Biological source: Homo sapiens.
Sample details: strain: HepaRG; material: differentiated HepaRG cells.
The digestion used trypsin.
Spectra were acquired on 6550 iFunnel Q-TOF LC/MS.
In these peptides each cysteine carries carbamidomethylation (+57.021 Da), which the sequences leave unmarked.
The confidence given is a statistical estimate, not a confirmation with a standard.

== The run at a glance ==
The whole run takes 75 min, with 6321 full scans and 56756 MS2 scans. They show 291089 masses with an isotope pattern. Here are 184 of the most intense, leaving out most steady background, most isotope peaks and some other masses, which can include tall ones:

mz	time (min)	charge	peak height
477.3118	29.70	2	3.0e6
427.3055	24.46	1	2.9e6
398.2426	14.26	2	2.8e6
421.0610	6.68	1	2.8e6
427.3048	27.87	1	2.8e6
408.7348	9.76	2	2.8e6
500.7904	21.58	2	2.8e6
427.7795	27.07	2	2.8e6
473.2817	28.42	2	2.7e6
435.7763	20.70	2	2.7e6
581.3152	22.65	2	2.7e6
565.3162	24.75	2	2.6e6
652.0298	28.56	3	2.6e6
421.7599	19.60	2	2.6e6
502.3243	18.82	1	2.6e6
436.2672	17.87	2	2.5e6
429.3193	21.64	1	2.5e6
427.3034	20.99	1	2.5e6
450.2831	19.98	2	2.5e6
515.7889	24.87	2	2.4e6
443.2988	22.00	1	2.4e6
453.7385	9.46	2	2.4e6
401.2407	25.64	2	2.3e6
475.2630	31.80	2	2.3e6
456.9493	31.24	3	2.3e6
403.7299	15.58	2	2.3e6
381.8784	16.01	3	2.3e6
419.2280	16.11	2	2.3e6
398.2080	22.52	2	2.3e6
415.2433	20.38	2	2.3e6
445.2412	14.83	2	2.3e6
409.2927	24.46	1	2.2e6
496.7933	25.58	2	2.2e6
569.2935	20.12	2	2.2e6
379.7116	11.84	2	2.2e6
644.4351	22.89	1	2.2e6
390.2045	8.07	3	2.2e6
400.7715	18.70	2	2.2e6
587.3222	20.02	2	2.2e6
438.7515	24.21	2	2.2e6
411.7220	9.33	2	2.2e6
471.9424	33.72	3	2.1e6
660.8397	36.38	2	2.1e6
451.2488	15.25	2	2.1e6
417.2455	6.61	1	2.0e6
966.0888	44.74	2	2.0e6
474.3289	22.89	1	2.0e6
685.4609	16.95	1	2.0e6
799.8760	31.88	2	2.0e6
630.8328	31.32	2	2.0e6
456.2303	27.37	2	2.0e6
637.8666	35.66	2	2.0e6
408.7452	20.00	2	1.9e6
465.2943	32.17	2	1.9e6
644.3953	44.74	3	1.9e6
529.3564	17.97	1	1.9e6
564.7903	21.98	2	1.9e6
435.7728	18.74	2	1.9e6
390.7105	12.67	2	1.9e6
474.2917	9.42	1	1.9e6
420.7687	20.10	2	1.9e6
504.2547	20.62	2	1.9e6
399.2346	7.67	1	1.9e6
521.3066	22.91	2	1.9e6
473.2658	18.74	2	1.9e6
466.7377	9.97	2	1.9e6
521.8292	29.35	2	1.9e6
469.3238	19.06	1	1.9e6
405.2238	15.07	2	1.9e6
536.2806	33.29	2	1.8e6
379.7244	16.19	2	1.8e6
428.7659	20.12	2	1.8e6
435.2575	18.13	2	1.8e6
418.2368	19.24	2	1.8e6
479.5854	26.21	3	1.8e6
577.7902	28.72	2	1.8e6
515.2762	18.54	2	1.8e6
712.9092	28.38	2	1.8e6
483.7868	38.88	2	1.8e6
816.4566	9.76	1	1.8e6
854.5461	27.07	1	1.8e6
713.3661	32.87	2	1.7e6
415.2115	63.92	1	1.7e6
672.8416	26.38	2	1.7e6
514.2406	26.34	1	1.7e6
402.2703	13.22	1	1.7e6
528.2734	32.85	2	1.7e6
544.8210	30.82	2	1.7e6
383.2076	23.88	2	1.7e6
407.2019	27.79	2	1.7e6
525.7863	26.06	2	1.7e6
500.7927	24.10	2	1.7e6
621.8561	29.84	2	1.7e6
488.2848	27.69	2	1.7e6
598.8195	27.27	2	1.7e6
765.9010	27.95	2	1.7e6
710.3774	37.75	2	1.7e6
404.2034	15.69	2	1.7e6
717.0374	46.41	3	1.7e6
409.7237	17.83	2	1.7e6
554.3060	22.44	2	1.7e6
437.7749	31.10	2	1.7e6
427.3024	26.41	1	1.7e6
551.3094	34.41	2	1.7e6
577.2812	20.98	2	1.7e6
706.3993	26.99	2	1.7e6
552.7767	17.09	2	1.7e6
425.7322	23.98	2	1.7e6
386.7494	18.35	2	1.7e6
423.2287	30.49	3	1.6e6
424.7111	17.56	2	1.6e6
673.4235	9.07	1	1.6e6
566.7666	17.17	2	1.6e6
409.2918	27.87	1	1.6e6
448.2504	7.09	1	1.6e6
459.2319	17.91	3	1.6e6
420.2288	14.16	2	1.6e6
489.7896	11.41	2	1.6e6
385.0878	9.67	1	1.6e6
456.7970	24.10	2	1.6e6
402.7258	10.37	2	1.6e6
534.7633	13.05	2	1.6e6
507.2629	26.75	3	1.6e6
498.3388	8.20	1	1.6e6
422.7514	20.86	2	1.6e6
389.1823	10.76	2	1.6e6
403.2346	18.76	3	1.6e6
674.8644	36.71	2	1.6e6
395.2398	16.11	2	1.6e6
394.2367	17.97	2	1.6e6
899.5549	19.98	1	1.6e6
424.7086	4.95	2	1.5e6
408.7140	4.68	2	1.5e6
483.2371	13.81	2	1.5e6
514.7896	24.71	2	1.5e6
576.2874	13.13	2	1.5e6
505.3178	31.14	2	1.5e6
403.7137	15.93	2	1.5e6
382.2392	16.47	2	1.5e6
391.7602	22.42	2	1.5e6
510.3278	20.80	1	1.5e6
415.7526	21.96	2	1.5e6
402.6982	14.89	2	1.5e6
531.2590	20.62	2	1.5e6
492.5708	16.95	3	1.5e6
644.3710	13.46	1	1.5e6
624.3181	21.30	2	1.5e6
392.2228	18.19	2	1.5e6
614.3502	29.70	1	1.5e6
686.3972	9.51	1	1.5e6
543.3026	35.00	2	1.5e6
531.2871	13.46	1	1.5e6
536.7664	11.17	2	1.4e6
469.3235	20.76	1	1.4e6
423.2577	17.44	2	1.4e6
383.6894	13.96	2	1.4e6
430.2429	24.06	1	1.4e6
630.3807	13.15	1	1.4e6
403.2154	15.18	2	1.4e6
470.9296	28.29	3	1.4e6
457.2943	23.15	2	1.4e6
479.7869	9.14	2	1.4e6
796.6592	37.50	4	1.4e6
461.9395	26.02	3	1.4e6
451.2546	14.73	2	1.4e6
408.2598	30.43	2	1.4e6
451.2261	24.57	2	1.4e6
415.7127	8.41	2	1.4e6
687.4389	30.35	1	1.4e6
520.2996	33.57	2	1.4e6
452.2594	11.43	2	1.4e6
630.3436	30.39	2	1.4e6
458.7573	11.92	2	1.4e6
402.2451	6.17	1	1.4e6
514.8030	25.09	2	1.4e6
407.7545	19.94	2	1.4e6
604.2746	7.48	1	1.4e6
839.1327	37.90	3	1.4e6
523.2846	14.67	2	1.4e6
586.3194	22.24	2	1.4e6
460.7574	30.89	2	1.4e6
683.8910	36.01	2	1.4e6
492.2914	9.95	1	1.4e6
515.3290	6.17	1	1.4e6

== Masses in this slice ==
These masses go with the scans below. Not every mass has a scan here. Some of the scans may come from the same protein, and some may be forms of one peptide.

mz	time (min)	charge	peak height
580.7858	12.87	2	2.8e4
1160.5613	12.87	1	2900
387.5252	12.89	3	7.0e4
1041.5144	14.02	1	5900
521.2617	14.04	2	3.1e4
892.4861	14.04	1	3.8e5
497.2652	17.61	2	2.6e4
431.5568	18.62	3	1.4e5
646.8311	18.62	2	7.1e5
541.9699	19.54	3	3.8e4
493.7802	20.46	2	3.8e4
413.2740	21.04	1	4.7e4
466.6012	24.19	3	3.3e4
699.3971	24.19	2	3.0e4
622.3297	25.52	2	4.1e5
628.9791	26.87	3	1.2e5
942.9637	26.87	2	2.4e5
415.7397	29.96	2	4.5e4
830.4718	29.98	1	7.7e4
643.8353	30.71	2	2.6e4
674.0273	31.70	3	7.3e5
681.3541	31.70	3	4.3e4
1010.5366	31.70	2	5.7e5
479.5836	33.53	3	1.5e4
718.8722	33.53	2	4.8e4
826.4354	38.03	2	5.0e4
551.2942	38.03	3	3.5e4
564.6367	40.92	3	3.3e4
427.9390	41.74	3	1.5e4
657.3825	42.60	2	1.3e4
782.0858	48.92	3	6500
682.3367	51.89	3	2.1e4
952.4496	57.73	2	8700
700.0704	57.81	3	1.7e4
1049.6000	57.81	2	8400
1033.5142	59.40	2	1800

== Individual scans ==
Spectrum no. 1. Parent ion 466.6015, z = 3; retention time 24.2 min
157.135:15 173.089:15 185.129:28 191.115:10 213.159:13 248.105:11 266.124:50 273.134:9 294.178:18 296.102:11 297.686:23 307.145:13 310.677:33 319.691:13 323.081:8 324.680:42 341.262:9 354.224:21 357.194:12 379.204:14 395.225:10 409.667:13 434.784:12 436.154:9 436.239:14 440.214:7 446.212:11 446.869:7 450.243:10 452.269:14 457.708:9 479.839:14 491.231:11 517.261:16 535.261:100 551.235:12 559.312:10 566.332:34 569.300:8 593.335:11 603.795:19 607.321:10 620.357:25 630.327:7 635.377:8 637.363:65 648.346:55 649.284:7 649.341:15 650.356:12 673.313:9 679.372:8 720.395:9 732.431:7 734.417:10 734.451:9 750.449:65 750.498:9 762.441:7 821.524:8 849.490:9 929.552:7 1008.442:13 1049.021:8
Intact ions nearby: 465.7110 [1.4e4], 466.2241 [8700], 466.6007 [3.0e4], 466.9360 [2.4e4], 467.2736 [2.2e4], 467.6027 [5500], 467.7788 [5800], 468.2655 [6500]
Suggested sequence: HQPTAIIAK[+43.0058]TFK - 0.90
Protein: Transketolase (TKT, P29401)
Marked peaks: 173.089 (b3-H2O++), 185.129 (internal-AI), 266.124 (b2), 294.178 (y2), 310.677 (y5-NH3++), 324.680 (b6++), 395.225 (y3), 446.212 (b4-H2O), 517.261 (b5-H2O), 535.261 (b5), 566.332 (y4), 630.327 (b6-H2O), 637.363 (y5), 648.346 (b6), 732.431 (y6-H2O), 750.449 (y6)

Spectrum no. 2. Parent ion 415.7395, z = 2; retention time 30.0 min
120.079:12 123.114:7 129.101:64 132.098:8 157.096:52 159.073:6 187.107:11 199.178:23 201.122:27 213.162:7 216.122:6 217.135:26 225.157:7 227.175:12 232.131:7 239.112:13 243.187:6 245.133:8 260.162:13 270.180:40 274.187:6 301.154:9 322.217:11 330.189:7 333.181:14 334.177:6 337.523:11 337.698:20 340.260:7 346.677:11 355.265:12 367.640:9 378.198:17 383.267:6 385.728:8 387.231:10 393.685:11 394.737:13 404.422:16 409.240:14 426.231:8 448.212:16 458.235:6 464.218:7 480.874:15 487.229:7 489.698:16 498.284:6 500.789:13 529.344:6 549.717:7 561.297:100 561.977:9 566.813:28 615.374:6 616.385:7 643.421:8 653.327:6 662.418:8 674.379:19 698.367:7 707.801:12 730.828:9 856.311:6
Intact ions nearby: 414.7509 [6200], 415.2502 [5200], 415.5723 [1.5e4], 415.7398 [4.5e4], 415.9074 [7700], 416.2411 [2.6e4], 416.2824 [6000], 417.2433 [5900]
Suggested sequence: [+43.0058]-LILDSAR - 0.85
Protein: Transketolase (TKT, P29401)
Marked peaks: 129.101 (a1), 157.096 (b1), 270.180 (b2), 333.181 (y3), 337.698 (y6++), 355.265 (a3), 383.267 (b3), 448.212 (y4), 498.284 (b4), 561.297 (y5), 674.379 (y6)

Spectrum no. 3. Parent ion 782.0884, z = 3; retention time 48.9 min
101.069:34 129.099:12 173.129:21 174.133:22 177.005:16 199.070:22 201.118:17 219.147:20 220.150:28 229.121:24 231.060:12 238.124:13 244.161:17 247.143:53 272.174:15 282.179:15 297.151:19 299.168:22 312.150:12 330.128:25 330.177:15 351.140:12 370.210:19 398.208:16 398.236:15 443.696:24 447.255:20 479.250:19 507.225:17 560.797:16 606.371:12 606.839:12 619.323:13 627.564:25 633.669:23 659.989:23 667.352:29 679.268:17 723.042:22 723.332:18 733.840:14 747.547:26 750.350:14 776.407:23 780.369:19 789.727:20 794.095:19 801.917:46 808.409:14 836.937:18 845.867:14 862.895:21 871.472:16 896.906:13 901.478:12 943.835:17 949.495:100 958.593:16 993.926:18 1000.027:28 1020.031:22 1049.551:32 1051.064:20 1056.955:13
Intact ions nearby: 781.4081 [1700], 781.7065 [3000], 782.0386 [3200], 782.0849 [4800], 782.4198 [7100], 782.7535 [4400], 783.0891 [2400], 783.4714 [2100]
Suggested sequence: VFVTPQAPLEAIQAYLAGHYR - 0.90
Protein: E3 ubiquitin-protein ligase RNF213 (RNF213, Q63HN8)
Marked peaks: 101.069 (imm. Q), 219.147 (a2), 238.124 (y3++), 247.143 (b2), 282.179 (internal-APL), 447.255 (b4), 776.407 (precursor-NH3+++), 836.937 (y15++), 949.495 (y17++), 1000.027 (y18++), 1049.551 (y19++)

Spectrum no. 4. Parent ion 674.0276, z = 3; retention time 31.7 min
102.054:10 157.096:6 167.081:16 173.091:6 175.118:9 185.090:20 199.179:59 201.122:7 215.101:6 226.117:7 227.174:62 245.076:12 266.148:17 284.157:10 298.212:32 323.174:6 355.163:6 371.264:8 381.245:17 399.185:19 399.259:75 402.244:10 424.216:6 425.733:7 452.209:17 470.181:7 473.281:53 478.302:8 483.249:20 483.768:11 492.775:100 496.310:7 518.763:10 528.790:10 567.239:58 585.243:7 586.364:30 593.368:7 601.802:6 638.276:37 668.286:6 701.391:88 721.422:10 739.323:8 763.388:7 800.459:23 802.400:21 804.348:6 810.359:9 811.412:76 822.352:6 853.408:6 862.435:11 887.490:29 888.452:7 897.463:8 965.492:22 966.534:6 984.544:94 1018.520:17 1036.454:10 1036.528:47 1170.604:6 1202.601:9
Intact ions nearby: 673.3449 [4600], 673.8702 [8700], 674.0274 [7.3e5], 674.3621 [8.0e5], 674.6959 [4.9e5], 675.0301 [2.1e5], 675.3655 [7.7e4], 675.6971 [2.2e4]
Suggested sequence: ILATPPQEDAPSVDIANIR - 0.99
Protein: Transketolase (TKT, P29401)
Marked peaks: 102.054 (imm. E), 157.096 (internal-PS-CO), 167.081 (internal-PS-H2O), 173.091 (internal-AT), 175.118 (y1), 185.090 (internal-PS), 199.179 (a2), 215.101 (internal-VD), 226.117 (internal-PQ), 227.174 (b2), 245.076 (internal-ED), 266.148 (internal-PSV-H2O), 284.157 (internal-PSV), 298.212 (b3), 371.264 (a4), 381.245 (b4-H2O), 399.185 (internal-PSVD), 399.259 (b4), 402.244 (y3), 424.216 (internal-TPPQ), 452.209 (internal-PPQE), 473.281 (y4), 478.302 (b5-H2O), 483.768 (y9-H2O++), 492.775 (y9++), 496.310 (b5), 567.239 (internal-PPQED), 586.364 (y5), 593.368 (b6), 638.276 (internal-PPQEDA), 701.391 (y6), 721.422 (b7), 800.459 (y7), 802.400 (y15-H2O++), 811.412 (y15++), 887.490 (y8), 888.452 (y17-H2O++), 965.492 (b9), 966.534 (y9-H2O), 984.544 (y9), 1018.520 (b10-H2O), 1036.528 (b10), 1170.604 (y11), 1202.601 (b12-H2O)

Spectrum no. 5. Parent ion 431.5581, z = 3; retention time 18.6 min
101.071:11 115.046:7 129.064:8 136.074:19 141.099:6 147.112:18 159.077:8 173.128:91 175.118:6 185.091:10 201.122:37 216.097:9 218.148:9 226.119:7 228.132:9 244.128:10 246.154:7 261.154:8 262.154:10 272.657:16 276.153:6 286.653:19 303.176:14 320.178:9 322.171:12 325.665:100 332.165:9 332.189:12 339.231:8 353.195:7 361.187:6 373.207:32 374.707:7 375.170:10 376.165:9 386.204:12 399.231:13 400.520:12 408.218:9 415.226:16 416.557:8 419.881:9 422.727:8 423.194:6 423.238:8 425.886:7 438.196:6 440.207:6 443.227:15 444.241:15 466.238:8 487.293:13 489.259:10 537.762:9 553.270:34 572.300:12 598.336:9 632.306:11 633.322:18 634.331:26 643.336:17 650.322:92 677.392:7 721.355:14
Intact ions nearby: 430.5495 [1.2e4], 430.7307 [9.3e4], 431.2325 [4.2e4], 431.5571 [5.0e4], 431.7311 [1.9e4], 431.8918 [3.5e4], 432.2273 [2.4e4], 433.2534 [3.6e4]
Suggested sequence: SLGSVQAPSYGAR - 0.90
Protein: Keratin, type I cytoskeletal 18 (KRT18, P05783) (or a close relative)
Marked peaks: 101.071 (imm. Q), 129.064 (internal-GA), 136.074 (imm. Y), 173.128 (a2), 175.118 (y1), 185.091 (internal-PS), 201.122 (b2), 226.119 (internal-GSV-H2O), 244.128 (internal-GSV), 246.154 (y2), 303.176 (y3), 325.665 (y6++), 361.187 (y7++), 386.204 (internal-SVQA), 444.241 (b5), 466.238 (y4), 537.762 (y11-H2O++), 553.270 (y5), 572.300 (b6), 632.306 (y6-H2O), 643.336 (b7), 650.322 (y6), 721.355 (y7)
Further peaks fit a co-eluting peptide: GGIM[+15.9949]LPEK (2+, m/z 430.73): 147.112 (y1), 228.132 (b3), 276.153 (y2), 373.207 (y3), 375.170 (b4), 633.322 (y5)

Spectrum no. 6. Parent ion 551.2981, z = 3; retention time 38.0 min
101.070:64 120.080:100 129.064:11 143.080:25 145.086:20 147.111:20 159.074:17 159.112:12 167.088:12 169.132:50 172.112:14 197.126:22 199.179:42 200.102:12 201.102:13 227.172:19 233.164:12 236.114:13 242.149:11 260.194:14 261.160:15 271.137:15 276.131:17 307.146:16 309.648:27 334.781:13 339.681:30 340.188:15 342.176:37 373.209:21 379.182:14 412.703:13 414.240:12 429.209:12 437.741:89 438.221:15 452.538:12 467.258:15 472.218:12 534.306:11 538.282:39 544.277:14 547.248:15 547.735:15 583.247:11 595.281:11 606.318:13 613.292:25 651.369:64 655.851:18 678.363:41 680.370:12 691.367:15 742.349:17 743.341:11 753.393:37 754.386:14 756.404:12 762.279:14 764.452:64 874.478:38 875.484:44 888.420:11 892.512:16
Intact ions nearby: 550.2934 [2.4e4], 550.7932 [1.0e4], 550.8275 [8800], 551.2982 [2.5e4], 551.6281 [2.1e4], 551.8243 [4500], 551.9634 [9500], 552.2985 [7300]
Suggested sequence: AAQAPSSFQLLYDLK - 0.90
Protein: C-1-tetrahydrofolate synthase, cytoplasmic (MTHFD1, P11586)
Marked peaks: 101.070 (imm. Q), 120.080 (imm. F), 143.080 (b2), 147.111 (y1), 260.194 (y2), 271.137 (b3), 342.176 (b4), 538.282 (y4), 547.248 (internal-PSSFQ), 595.281 (b7-H2O), 613.292 (b7), 651.369 (y5), 655.851 (y11++), 691.367 (y12++), 742.349 (b8-H2O), 743.341 (b8-NH3), 764.452 (y6), 875.484 (y7-NH3), 888.420 (b9), 892.512 (y7)

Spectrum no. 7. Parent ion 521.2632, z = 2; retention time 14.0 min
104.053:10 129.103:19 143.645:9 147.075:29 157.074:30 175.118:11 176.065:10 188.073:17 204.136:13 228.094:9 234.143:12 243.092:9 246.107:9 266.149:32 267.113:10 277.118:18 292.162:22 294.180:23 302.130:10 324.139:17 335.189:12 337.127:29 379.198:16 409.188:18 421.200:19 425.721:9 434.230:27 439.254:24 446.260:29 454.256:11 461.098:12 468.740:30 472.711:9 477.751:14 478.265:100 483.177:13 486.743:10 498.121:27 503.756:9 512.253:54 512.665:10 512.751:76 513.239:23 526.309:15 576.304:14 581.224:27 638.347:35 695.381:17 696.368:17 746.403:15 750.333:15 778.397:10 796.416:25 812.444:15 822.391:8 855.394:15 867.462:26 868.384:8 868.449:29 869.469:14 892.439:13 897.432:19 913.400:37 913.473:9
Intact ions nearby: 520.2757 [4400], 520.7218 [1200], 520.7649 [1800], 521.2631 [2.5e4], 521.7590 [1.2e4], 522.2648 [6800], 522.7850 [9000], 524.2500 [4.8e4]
Suggested sequence: SSATGSVFTGK - 0.99
Protein: Trans-3-hydroxy-L-proline dehydratase (L3HYPDH, Q96EM0)
Marked peaks: 129.103 (y1-H2O), 147.075 (a2), 204.136 (y2), 228.094 (b3-H2O), 246.107 (b3), 425.721 (y9-NH3++), 434.230 (y9++), 468.740 (y10-H2O++), 477.751 (y10++), 512.253 (precursor-H2O++), 512.751 (precursor-NH3++), 638.347 (y6), 695.381 (y7), 778.397 (y8-H2O), 796.416 (y8), 867.462 (y9)

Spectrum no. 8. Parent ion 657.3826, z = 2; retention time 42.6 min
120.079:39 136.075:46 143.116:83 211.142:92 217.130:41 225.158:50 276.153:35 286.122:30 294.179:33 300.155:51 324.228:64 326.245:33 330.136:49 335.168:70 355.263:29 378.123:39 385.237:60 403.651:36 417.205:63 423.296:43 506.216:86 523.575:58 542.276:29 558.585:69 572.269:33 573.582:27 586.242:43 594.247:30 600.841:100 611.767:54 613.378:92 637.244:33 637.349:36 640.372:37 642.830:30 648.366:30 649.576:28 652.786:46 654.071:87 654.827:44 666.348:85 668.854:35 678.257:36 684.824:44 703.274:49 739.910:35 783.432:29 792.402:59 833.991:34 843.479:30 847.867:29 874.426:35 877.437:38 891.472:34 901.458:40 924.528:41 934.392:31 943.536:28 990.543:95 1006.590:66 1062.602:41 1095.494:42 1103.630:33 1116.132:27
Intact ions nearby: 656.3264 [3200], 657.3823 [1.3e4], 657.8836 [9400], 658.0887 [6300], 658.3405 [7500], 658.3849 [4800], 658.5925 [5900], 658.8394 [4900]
Suggested sequence: LPLVVNTWPFK - 0.99
Protein: N(4)-(beta-N-acetylglucosaminyl)-L-asparaginase (AGA, P20933)
Marked peaks: 120.079 (imm. F), 211.142 (b2), 294.179 (y2), 324.228 (b3), 423.296 (b4), 600.841 (y10++), 792.402 (y6), 891.472 (y7), 990.543 (y8), 1103.630 (y9)

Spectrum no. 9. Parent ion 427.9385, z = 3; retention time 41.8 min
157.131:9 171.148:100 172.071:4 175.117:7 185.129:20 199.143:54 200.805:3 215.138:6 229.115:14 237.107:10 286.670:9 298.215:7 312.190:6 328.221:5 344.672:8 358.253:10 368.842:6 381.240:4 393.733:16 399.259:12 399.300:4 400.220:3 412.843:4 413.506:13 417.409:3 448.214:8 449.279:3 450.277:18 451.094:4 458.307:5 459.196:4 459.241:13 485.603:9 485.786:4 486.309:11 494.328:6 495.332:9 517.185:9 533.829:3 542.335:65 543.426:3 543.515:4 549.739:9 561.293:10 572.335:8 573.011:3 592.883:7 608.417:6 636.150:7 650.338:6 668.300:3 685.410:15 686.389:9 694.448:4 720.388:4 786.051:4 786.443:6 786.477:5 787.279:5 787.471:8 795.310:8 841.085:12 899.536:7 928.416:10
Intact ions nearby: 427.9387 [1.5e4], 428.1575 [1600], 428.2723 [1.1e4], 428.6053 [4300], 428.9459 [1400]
Suggested sequence: VVLALTLLHFR - 0.99
Protein: Cytochrome P450 4F11 (CYP4F11, Q9HBI6)
Marked peaks: 157.131 (internal-LA-CO), 171.148 (a2), 175.117 (y1), 185.129 (internal-LA), 199.143 (b2), 215.138 (internal-LT), 286.670 (y4++), 328.221 (internal-LTL), 393.733 (y6++), 399.259 (internal-LALT), 450.277 (y7++), 459.241 (y3), 485.786 (y8++), 533.829 (y9-NH3++), 542.335 (y9++), 572.335 (y4), 685.410 (y5), 786.477 (y6), 899.536 (y7)

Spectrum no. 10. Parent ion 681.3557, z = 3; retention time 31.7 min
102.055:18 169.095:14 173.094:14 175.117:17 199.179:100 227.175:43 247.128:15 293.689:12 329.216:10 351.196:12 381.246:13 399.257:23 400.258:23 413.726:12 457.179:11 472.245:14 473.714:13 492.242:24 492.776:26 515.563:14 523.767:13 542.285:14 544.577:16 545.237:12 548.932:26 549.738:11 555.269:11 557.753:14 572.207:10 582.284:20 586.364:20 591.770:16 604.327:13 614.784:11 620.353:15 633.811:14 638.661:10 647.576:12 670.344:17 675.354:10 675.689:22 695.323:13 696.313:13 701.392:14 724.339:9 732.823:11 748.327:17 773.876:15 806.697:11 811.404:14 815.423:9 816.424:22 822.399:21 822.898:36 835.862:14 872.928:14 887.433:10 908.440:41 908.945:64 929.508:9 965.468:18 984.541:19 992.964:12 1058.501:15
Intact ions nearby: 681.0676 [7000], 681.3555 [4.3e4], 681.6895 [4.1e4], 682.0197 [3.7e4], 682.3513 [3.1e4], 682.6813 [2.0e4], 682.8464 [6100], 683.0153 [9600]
Suggested sequence: ILATPPQEDAPSVDIANIR with a sodium ion in place of a proton (+21.982 Da); the site is not settled - 0.40
Protein: Transketolase (TKT, P29401), if the peptide is right
Marked peaks: 102.055 (imm. E), 175.117 (y1), 199.179 (a2), 227.175 (b2), 293.689 (y5++), 351.196 (y6++), 381.246 (b4-H2O), 399.257 (b4), 492.776 (y9++), 582.284 (y16+++), 586.364 (y5), 675.354 (precursor-H2O+++), 675.689 (precursor-NH3+++), 701.392 (y6), 773.876 (y14++), 822.399 (y15++), 822.898 (y15++ M+1), 872.928 (y16++), 908.440 (y17++), 908.945 (y17++ M+1), 984.541 (y9), 1058.501 (b10)

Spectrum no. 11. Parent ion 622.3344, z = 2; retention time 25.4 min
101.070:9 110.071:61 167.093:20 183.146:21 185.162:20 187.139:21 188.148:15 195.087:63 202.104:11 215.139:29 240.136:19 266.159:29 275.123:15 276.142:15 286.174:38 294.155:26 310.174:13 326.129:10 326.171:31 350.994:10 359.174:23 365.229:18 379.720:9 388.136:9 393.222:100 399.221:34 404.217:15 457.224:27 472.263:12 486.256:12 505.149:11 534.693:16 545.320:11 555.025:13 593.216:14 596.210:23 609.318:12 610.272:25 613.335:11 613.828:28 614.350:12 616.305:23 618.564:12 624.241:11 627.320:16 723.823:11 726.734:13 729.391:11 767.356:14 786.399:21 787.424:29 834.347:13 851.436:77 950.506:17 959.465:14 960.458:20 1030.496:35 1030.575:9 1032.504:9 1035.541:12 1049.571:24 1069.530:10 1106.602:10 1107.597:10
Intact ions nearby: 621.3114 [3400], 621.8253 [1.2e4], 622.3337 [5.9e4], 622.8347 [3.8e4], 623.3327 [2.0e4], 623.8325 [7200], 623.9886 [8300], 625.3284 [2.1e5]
Suggested sequence: HGVVPLATYMR - 0.99
Protein: Large ribosomal subunit protein eL21 (RPL21, P46778)
Marked peaks: 110.071 (imm. H), 167.093 (a2), 195.087 (b2), 266.159 (a3), 276.142 (b3-H2O), 286.174 (internal-LAT), 294.155 (b3), 365.229 (a4), 393.222 (b4), 472.263 (b5-H2O), 613.335 (precursor-H2O++), 613.828 (precursor-NH3++), 851.436 (y7), 950.506 (y8), 1049.571 (y9), 1069.530 (b10), 1106.602 (y10), 1107.597 (y10 M+1)

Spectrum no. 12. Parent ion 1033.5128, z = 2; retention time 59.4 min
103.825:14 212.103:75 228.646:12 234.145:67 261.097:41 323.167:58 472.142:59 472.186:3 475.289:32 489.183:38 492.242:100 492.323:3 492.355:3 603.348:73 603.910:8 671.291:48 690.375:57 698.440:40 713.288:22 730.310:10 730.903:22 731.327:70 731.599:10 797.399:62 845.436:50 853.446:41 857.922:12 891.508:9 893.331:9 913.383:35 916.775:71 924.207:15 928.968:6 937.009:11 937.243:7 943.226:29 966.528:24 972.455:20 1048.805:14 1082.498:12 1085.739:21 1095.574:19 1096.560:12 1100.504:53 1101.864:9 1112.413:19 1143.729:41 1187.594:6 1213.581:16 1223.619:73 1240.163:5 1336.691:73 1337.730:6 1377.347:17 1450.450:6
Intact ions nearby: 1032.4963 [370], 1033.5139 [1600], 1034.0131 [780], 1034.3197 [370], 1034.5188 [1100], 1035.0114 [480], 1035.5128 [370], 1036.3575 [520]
Suggested sequence: [+43.0058]-NMAEQIIQEIYSQIQSK - 0.65
Protein: Transketolase (TKT, P29401), if the peptide is right
Marked peaks: 234.145 (y2), 261.097 (a2), 472.142 (b4-NH3), 475.289 (y4), 489.183 (b4), 492.242 (internal-IYSQ), 603.348 (y5), 690.375 (y6), 713.288 (b6-NH3), 730.310 (b6), 845.436 (y14-NH3++), 853.446 (y7), 966.528 (y8), 1082.498 (b9-H2O), 1095.574 (y9), 1100.504 (b9), 1213.581 (b10), 1223.619 (y10), 1336.691 (y11)

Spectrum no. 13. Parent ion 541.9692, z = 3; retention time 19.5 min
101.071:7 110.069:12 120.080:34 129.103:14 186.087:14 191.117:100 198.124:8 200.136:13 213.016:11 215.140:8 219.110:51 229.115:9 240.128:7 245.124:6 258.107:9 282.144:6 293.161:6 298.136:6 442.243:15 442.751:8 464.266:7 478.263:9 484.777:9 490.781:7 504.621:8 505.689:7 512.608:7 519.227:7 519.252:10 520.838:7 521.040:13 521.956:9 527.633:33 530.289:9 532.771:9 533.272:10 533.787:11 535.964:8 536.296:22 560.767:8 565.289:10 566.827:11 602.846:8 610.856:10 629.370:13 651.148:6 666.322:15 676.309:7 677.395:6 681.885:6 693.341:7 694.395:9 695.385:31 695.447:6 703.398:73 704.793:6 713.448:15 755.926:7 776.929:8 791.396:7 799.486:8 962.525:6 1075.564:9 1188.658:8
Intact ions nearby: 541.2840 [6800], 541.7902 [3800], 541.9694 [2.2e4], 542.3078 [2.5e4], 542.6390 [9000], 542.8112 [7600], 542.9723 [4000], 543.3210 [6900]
Suggested sequence: AFGQAK[+43.0058]HQPTAIIAK - 0.35
Protein: Transketolase (TKT, P29401), if the peptide is right
Marked peaks: 101.071 (imm. Q), 110.069 (imm. H), 120.080 (imm. F), 129.103 (y1-H2O), 186.087 (internal-GQ), 191.117 (a2), 200.136 (y2-H2O), 219.110 (b2), 535.964 (precursor-H2O+++), 536.296 (precursor-NH3+++), 566.827 (y10-NH3++), 610.856 (y11++), 694.395 (y13-H2O++), 695.447 (y7-H2O), 703.398 (y13++), 713.448 (y7), 776.929 (y14++)

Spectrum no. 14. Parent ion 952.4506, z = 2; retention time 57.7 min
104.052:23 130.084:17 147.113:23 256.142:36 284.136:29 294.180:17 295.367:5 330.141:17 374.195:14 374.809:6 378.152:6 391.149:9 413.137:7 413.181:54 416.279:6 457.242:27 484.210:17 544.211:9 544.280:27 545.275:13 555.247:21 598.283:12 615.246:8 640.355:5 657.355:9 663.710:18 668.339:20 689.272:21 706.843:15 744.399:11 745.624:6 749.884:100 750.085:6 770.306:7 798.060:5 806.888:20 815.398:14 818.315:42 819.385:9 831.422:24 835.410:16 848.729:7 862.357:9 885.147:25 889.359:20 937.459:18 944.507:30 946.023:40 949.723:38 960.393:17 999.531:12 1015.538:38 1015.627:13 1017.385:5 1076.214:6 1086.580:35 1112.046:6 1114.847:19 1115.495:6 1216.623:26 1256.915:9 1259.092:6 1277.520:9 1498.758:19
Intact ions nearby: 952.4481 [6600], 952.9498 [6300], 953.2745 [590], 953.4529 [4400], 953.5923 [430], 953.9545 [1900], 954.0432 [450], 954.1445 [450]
Suggested sequence: [-17.0265]-QYMPWEAALSSLSYFK - 0.99
Protein: Aminopeptidase N (ANPEP, P15144)
Marked peaks: 104.052 (imm. M), 130.084 (y1-NH3), 147.113 (y1), 256.142 (internal-PW-CO), 284.136 (internal-PW), 294.180 (y2), 378.152 (a3), 413.181 (internal-PWE), 457.242 (y3), 544.280 (y4), 657.355 (y5), 668.339 (internal-PWEAAL), 689.272 (b5), 744.399 (y6), 749.884 (y13++), 806.888 (y14-NH3++), 815.398 (y14++), 818.315 (b6), 831.422 (y7), 889.359 (b7), 944.507 (y8), 960.393 (b8), 1015.538 (y9), 1086.580 (y10), 1498.758 (y13)

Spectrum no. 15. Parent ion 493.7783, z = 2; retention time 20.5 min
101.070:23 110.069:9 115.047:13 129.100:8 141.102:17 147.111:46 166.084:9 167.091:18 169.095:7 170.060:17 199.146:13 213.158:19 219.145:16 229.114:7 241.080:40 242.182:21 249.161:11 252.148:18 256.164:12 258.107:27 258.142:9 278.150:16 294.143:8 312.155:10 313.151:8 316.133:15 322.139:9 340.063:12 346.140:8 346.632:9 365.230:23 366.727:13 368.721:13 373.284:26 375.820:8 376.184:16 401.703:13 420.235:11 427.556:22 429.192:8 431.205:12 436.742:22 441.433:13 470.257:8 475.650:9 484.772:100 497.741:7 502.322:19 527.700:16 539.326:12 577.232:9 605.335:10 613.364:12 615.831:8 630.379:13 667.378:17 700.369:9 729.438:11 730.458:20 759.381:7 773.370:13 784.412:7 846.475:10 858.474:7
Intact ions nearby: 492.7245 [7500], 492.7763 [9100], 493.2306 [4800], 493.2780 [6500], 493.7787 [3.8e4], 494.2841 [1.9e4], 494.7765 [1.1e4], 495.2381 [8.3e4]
Suggested sequence: QEVQELLK - 0.99
Protein: Cytochrome P450 4F11 (CYP4F11, Q9HBI6) (or a close relative)
Marked peaks: 101.070 (a1), 147.111 (y1), 241.080 (b2-NH3), 258.107 (b2), 365.230 (y6++), 373.284 (y3), 470.257 (internal-VQEL), 484.772 (precursor-H2O++), 502.322 (y4), 613.364 (y5-NH3), 630.379 (y5), 729.438 (y6)

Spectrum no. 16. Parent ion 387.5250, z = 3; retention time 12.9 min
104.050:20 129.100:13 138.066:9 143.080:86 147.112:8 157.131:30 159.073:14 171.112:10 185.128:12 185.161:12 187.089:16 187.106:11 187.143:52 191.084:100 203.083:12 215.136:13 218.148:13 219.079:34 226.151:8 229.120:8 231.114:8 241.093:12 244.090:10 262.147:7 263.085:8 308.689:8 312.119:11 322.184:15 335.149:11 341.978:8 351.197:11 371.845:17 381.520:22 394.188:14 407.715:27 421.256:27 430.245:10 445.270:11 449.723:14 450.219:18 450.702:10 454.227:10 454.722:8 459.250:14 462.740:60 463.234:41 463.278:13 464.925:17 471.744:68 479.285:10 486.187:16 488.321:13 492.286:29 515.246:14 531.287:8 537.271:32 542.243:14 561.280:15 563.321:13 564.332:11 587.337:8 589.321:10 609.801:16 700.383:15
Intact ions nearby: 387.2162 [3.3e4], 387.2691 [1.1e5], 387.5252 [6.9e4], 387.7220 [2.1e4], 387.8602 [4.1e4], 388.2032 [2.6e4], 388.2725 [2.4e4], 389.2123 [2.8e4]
Suggested sequence: SMQNHAAVFR - 0.99
Protein: Succinate dehydrogenase [ubiquinone] flavoprotein subunit, mitochondrial (SDHA, P31040)
Marked peaks: 104.050 (imm. M), 191.084 (a2), 219.079 (b2), 322.184 (y2), 381.520 (precursor-H2O+++), 407.715 (y7++), 421.256 (y3), 463.234 (y8-NH3++), 471.744 (y8++), 492.286 (y4), 537.271 (y9++), 563.321 (y5), 700.383 (y6)

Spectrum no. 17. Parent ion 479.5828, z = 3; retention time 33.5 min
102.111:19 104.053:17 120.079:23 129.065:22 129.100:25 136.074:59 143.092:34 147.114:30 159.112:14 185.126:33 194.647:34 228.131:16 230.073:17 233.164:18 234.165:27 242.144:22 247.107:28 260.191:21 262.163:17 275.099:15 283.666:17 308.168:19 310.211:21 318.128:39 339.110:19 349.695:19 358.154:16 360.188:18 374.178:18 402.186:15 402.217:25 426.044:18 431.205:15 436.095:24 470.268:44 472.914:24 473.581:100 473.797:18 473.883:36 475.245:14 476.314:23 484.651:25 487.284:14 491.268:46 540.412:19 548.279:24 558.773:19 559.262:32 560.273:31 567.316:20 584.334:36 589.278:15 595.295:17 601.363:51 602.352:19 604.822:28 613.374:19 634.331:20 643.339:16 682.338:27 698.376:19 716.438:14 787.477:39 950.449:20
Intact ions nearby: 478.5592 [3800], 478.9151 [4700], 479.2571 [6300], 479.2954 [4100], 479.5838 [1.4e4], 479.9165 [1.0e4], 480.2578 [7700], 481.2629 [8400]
Suggested sequence: WMIQYNNLNLK - 0.95
Protein: C-1-tetrahydrofolate synthase, cytoplasmic (MTHFD1, P11586)
Marked peaks: 104.053 (imm. M), 129.100 (y1-H2O), 136.074 (imm. Y), 147.114 (y1), 260.191 (y2), 318.128 (b2), 349.695 (y6-NH3++), 431.205 (b3), 473.581 (precursor-H2O+++), 559.262 (b4), 584.334 (y5-NH3), 601.363 (y5), 698.376 (y6-NH3)

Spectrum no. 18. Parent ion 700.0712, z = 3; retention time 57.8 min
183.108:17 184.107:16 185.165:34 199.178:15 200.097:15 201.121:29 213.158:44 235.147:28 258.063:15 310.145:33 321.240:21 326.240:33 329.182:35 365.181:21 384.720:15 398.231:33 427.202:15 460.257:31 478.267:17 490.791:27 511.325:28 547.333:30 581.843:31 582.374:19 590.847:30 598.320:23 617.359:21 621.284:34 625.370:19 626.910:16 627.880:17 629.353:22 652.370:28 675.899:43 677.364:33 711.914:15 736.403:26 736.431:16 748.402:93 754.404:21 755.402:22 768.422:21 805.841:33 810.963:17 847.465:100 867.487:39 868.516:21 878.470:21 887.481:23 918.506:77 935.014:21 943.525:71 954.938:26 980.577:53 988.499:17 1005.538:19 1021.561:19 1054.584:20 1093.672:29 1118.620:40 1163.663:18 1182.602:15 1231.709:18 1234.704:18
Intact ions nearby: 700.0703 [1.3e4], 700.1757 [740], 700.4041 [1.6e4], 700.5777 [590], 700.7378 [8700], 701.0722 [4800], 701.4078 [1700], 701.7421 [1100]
Suggested sequence: LVIGGAGGELIISAVAQAIMSK - 0.99
Protein: Glutathione hydrolase 5 proenzyme (GGT5, P36269)
Marked peaks: 185.165 (a2), 201.121 (internal-IS), 213.158 (b2), 326.240 (b3), 329.182 (internal-SAVA), 365.181 (y3), 460.257 (y4-H2O), 478.267 (y4), 511.325 (b6), 625.370 (b8), 629.353 (y20+++), 677.364 (y6), 736.403 (b9-H2O), 748.402 (y7), 754.404 (b9), 847.465 (y8), 867.487 (b10), 878.470 (y19-NH3++), 918.506 (y9), 935.014 (y20-NH3++), 943.525 (y20++), 980.577 (b11), 988.499 (y10-NH3), 1005.538 (y10), 1093.672 (b12), 1118.620 (y11), 1231.709 (y12)

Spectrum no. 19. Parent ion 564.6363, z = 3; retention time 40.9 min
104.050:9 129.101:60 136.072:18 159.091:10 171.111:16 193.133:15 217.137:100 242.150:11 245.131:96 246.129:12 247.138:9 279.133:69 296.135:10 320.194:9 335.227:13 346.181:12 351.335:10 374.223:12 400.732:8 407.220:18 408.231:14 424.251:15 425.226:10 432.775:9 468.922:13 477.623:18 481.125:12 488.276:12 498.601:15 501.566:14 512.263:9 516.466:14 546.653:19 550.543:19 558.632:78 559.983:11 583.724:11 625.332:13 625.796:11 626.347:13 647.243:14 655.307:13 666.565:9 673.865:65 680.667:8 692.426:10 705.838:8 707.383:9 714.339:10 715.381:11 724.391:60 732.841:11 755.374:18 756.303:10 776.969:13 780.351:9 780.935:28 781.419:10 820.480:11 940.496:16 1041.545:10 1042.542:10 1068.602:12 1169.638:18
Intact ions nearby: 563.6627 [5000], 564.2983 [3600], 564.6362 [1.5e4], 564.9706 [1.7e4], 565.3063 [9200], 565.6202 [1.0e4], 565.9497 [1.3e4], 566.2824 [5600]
Suggested sequence: MLTPAFHFNILKPY - 0.80
Protein: Cytochrome P450 4F11 (CYP4F11, Q9HBI6) (or a close relative), if the peptide is right
Marked peaks: 104.050 (imm. M), 217.137 (a2), 245.131 (b2), 279.133 (y2), 346.181 (b3), 374.223 (y6++), 425.226 (b4-H2O), 512.263 (internal-HFNI), 558.632 (precursor-H2O+++), 625.332 (y10++), 673.865 (y11++), 707.383 (b12++), 714.339 (internal-PAFHFN), 715.381 (y12-H2O++), 724.391 (y12++), 780.935 (y13++)

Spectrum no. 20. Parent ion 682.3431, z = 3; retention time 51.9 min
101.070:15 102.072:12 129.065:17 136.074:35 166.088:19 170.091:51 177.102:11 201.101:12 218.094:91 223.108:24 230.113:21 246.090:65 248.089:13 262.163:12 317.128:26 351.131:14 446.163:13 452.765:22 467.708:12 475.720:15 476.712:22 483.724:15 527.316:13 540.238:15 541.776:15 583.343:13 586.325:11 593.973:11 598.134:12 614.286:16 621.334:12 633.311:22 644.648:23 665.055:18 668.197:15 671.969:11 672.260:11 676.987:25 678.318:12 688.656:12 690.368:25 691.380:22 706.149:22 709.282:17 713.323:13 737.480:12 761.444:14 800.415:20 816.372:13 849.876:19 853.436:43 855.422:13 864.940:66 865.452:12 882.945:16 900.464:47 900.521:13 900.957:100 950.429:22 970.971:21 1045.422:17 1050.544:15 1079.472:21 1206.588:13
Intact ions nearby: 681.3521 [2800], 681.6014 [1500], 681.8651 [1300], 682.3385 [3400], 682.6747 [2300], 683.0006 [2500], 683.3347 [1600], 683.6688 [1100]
Suggested sequence: no peptide assigned

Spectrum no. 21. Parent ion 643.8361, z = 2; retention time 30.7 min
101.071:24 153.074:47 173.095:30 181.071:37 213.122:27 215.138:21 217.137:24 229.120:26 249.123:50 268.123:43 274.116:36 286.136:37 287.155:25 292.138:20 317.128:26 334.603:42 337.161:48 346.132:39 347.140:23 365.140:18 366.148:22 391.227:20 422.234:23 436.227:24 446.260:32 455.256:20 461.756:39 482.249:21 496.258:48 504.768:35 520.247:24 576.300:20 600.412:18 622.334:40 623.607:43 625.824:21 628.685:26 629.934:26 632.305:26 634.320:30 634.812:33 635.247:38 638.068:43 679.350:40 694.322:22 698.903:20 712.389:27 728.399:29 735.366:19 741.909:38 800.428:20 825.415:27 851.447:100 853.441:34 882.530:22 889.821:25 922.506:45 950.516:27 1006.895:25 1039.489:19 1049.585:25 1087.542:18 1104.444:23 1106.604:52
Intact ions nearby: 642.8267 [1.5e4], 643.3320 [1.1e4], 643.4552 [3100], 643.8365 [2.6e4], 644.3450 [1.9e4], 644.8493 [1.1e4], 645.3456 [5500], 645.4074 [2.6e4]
Suggested sequence: [+43.0058]-HGVVPLATYMR - 0.40
Protein: Large ribosomal subunit protein eL21 (RPL21, P46778), if the peptide is right
Marked peaks: 153.074 (a1), 181.071 (b1), 337.161 (b3), 436.227 (b4), 482.249 (b9-H2O++), 800.428 (b8-H2O), 851.447 (y7), 950.516 (y8), 1049.585 (y9), 1106.604 (y10)

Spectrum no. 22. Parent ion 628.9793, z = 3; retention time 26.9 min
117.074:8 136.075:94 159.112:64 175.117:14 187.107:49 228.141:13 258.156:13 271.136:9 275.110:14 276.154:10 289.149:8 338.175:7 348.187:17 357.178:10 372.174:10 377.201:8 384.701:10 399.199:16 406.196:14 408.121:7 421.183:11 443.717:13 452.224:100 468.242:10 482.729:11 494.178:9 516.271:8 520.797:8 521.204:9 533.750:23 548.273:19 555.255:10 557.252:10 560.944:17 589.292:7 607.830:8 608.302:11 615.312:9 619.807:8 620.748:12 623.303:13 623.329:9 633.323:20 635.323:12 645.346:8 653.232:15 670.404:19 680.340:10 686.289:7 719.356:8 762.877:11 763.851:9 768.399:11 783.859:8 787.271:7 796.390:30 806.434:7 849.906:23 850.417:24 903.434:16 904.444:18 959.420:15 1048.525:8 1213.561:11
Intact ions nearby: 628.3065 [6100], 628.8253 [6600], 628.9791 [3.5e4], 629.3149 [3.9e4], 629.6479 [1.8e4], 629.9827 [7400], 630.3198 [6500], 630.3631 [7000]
Suggested sequence: SVPTSTVFYPSDGVATEK - 0.90
Protein: Transketolase (TKT, P29401)
Marked peaks: 136.075 (imm. Y), 159.112 (a2), 187.107 (b2), 276.154 (y2), 348.187 (internal-TVF), 377.201 (y3), 443.717 (y9-NH3++), 452.224 (y9++), 533.750 (y10++), 623.303 (precursor-NH3+++), 633.323 (internal-PTSTVF), 719.356 (y7), 849.906 (y16++), 903.434 (y9), 904.444 (y9 M+1), 1213.561 (y11)

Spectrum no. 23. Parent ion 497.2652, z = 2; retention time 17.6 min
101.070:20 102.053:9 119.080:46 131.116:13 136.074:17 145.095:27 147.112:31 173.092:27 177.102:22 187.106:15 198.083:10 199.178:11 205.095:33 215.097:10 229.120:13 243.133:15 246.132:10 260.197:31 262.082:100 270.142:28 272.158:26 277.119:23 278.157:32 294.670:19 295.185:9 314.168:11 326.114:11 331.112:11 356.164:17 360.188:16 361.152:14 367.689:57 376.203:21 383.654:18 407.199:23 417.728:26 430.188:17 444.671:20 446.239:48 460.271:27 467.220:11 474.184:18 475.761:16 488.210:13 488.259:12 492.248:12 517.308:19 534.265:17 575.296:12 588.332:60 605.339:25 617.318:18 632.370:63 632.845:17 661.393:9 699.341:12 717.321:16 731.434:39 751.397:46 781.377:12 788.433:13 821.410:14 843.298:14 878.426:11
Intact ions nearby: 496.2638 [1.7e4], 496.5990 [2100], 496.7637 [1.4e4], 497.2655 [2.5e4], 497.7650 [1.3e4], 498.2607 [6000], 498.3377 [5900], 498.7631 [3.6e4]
Suggested sequence: EIYQEALK - 0.95
Protein: Tetratricopeptide repeat protein 19, mitochondrial (TTC19, Q6DKK2)
Marked peaks: 101.070 (imm. Q), 136.074 (imm. Y), 147.112 (y1), 243.133 (b2), 260.197 (y2), 294.670 (y5++), 314.168 (internal-EAL), 367.689 (y6-NH3++), 376.203 (y6++), 460.271 (y4), 488.259 (precursor-H2O++), 534.265 (b4), 588.332 (y5), 717.321 (b6-NH3), 751.397 (y6)

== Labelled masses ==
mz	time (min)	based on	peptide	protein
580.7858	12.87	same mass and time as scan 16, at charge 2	SMQNHAAVFR	SDHA
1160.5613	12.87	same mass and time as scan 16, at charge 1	SMQNHAAVFR	SDHA
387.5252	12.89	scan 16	SMQNHAAVFR	SDHA
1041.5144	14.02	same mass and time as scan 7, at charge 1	SSATGSVFTGK	L3HYPDH
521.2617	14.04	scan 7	SSATGSVFTGK	L3HYPDH
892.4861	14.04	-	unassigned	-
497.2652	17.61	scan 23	EIYQEALK	TTC19
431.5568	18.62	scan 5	SLGSVQAPSYGAR	KRT18 (or a close relative)
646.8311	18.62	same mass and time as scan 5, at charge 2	SLGSVQAPSYGAR	KRT18 (or a close relative)
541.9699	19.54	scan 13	AFGQAK[+43.0058]HQPTAIIAK (only a guess)	TKT, if the peptide is right
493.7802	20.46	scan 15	QEVQELLK	CYP4F11 (or a close relative)
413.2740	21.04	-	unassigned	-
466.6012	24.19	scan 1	HQPTAIIAK[+43.0058]TFK	TKT
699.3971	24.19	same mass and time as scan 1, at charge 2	HQPTAIIAK[+43.0058]TFK	TKT
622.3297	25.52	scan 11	HGVVPLATYMR	RPL21
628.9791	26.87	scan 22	SVPTSTVFYPSDGVATEK	TKT
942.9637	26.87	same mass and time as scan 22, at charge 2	SVPTSTVFYPSDGVATEK	TKT
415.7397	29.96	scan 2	[+43.0058]-LILDSAR	TKT
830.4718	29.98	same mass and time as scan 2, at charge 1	[+43.0058]-LILDSAR	TKT
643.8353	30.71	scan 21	[+43.0058]-HGVVPLATYMR (only a guess)	RPL21, if the peptide is right
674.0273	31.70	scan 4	ILATPPQEDAPSVDIANIR	TKT
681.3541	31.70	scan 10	ILATPPQEDAPSVDIANIR with a sodium ion in place of a proton (+21.982 Da) (unlocalised) (only a guess)	TKT, if the peptide is right
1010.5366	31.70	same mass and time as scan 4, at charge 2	ILATPPQEDAPSVDIANIR	TKT
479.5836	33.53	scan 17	WMIQYNNLNLK	MTHFD1
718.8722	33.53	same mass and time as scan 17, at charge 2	WMIQYNNLNLK	MTHFD1
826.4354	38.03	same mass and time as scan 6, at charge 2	AAQAPSSFQLLYDLK	MTHFD1
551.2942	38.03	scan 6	AAQAPSSFQLLYDLK	MTHFD1
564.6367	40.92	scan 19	MLTPAFHFNILKPY (uncertain)	CYP4F11 (or a close relative), if the peptide is right
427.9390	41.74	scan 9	VVLALTLLHFR	CYP4F11
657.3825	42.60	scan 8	LPLVVNTWPFK	AGA
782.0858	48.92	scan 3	VFVTPQAPLEAIQAYLAGHYR	RNF213
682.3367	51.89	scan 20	unassigned	-
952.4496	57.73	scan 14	[-17.0265]-QYMPWEAALSSLSYFK	ANPEP
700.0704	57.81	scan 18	LVIGGAGGELIISAVAQAIMSK	GGT5
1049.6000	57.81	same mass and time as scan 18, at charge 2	LVIGGAGGELIISAVAQAIMSK	GGT5
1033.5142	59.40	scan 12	[+43.0058]-NMAEQIIQEIYSQIQSK (uncertain)	TKT, if the peptide is right

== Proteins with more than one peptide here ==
- Scans 1, 2, 4 and 22: 4 peptides of Transketolase (TKT, P29401). These scans cover residues 233-244, 284-302, 439-456 and 544-550 of its 623 residues. Scans 10, 12 and 13 may belong here too.
- Scans 6 and 17: 2 peptides of C-1-tetrahydrofolate synthase, cytoplasmic (MTHFD1, P11586). These scans cover residues 303-313 and 805-819 of its 935 residues.
- Scans 9 and 15: 2 peptides of Cytochrome P450 4F11 (CYP4F11, Q9HBI6). These scans cover residues 356-363 and 480-490 of its 524 residues. 1 of the peptides could also come from a close relative. Scan 19 may belong here too.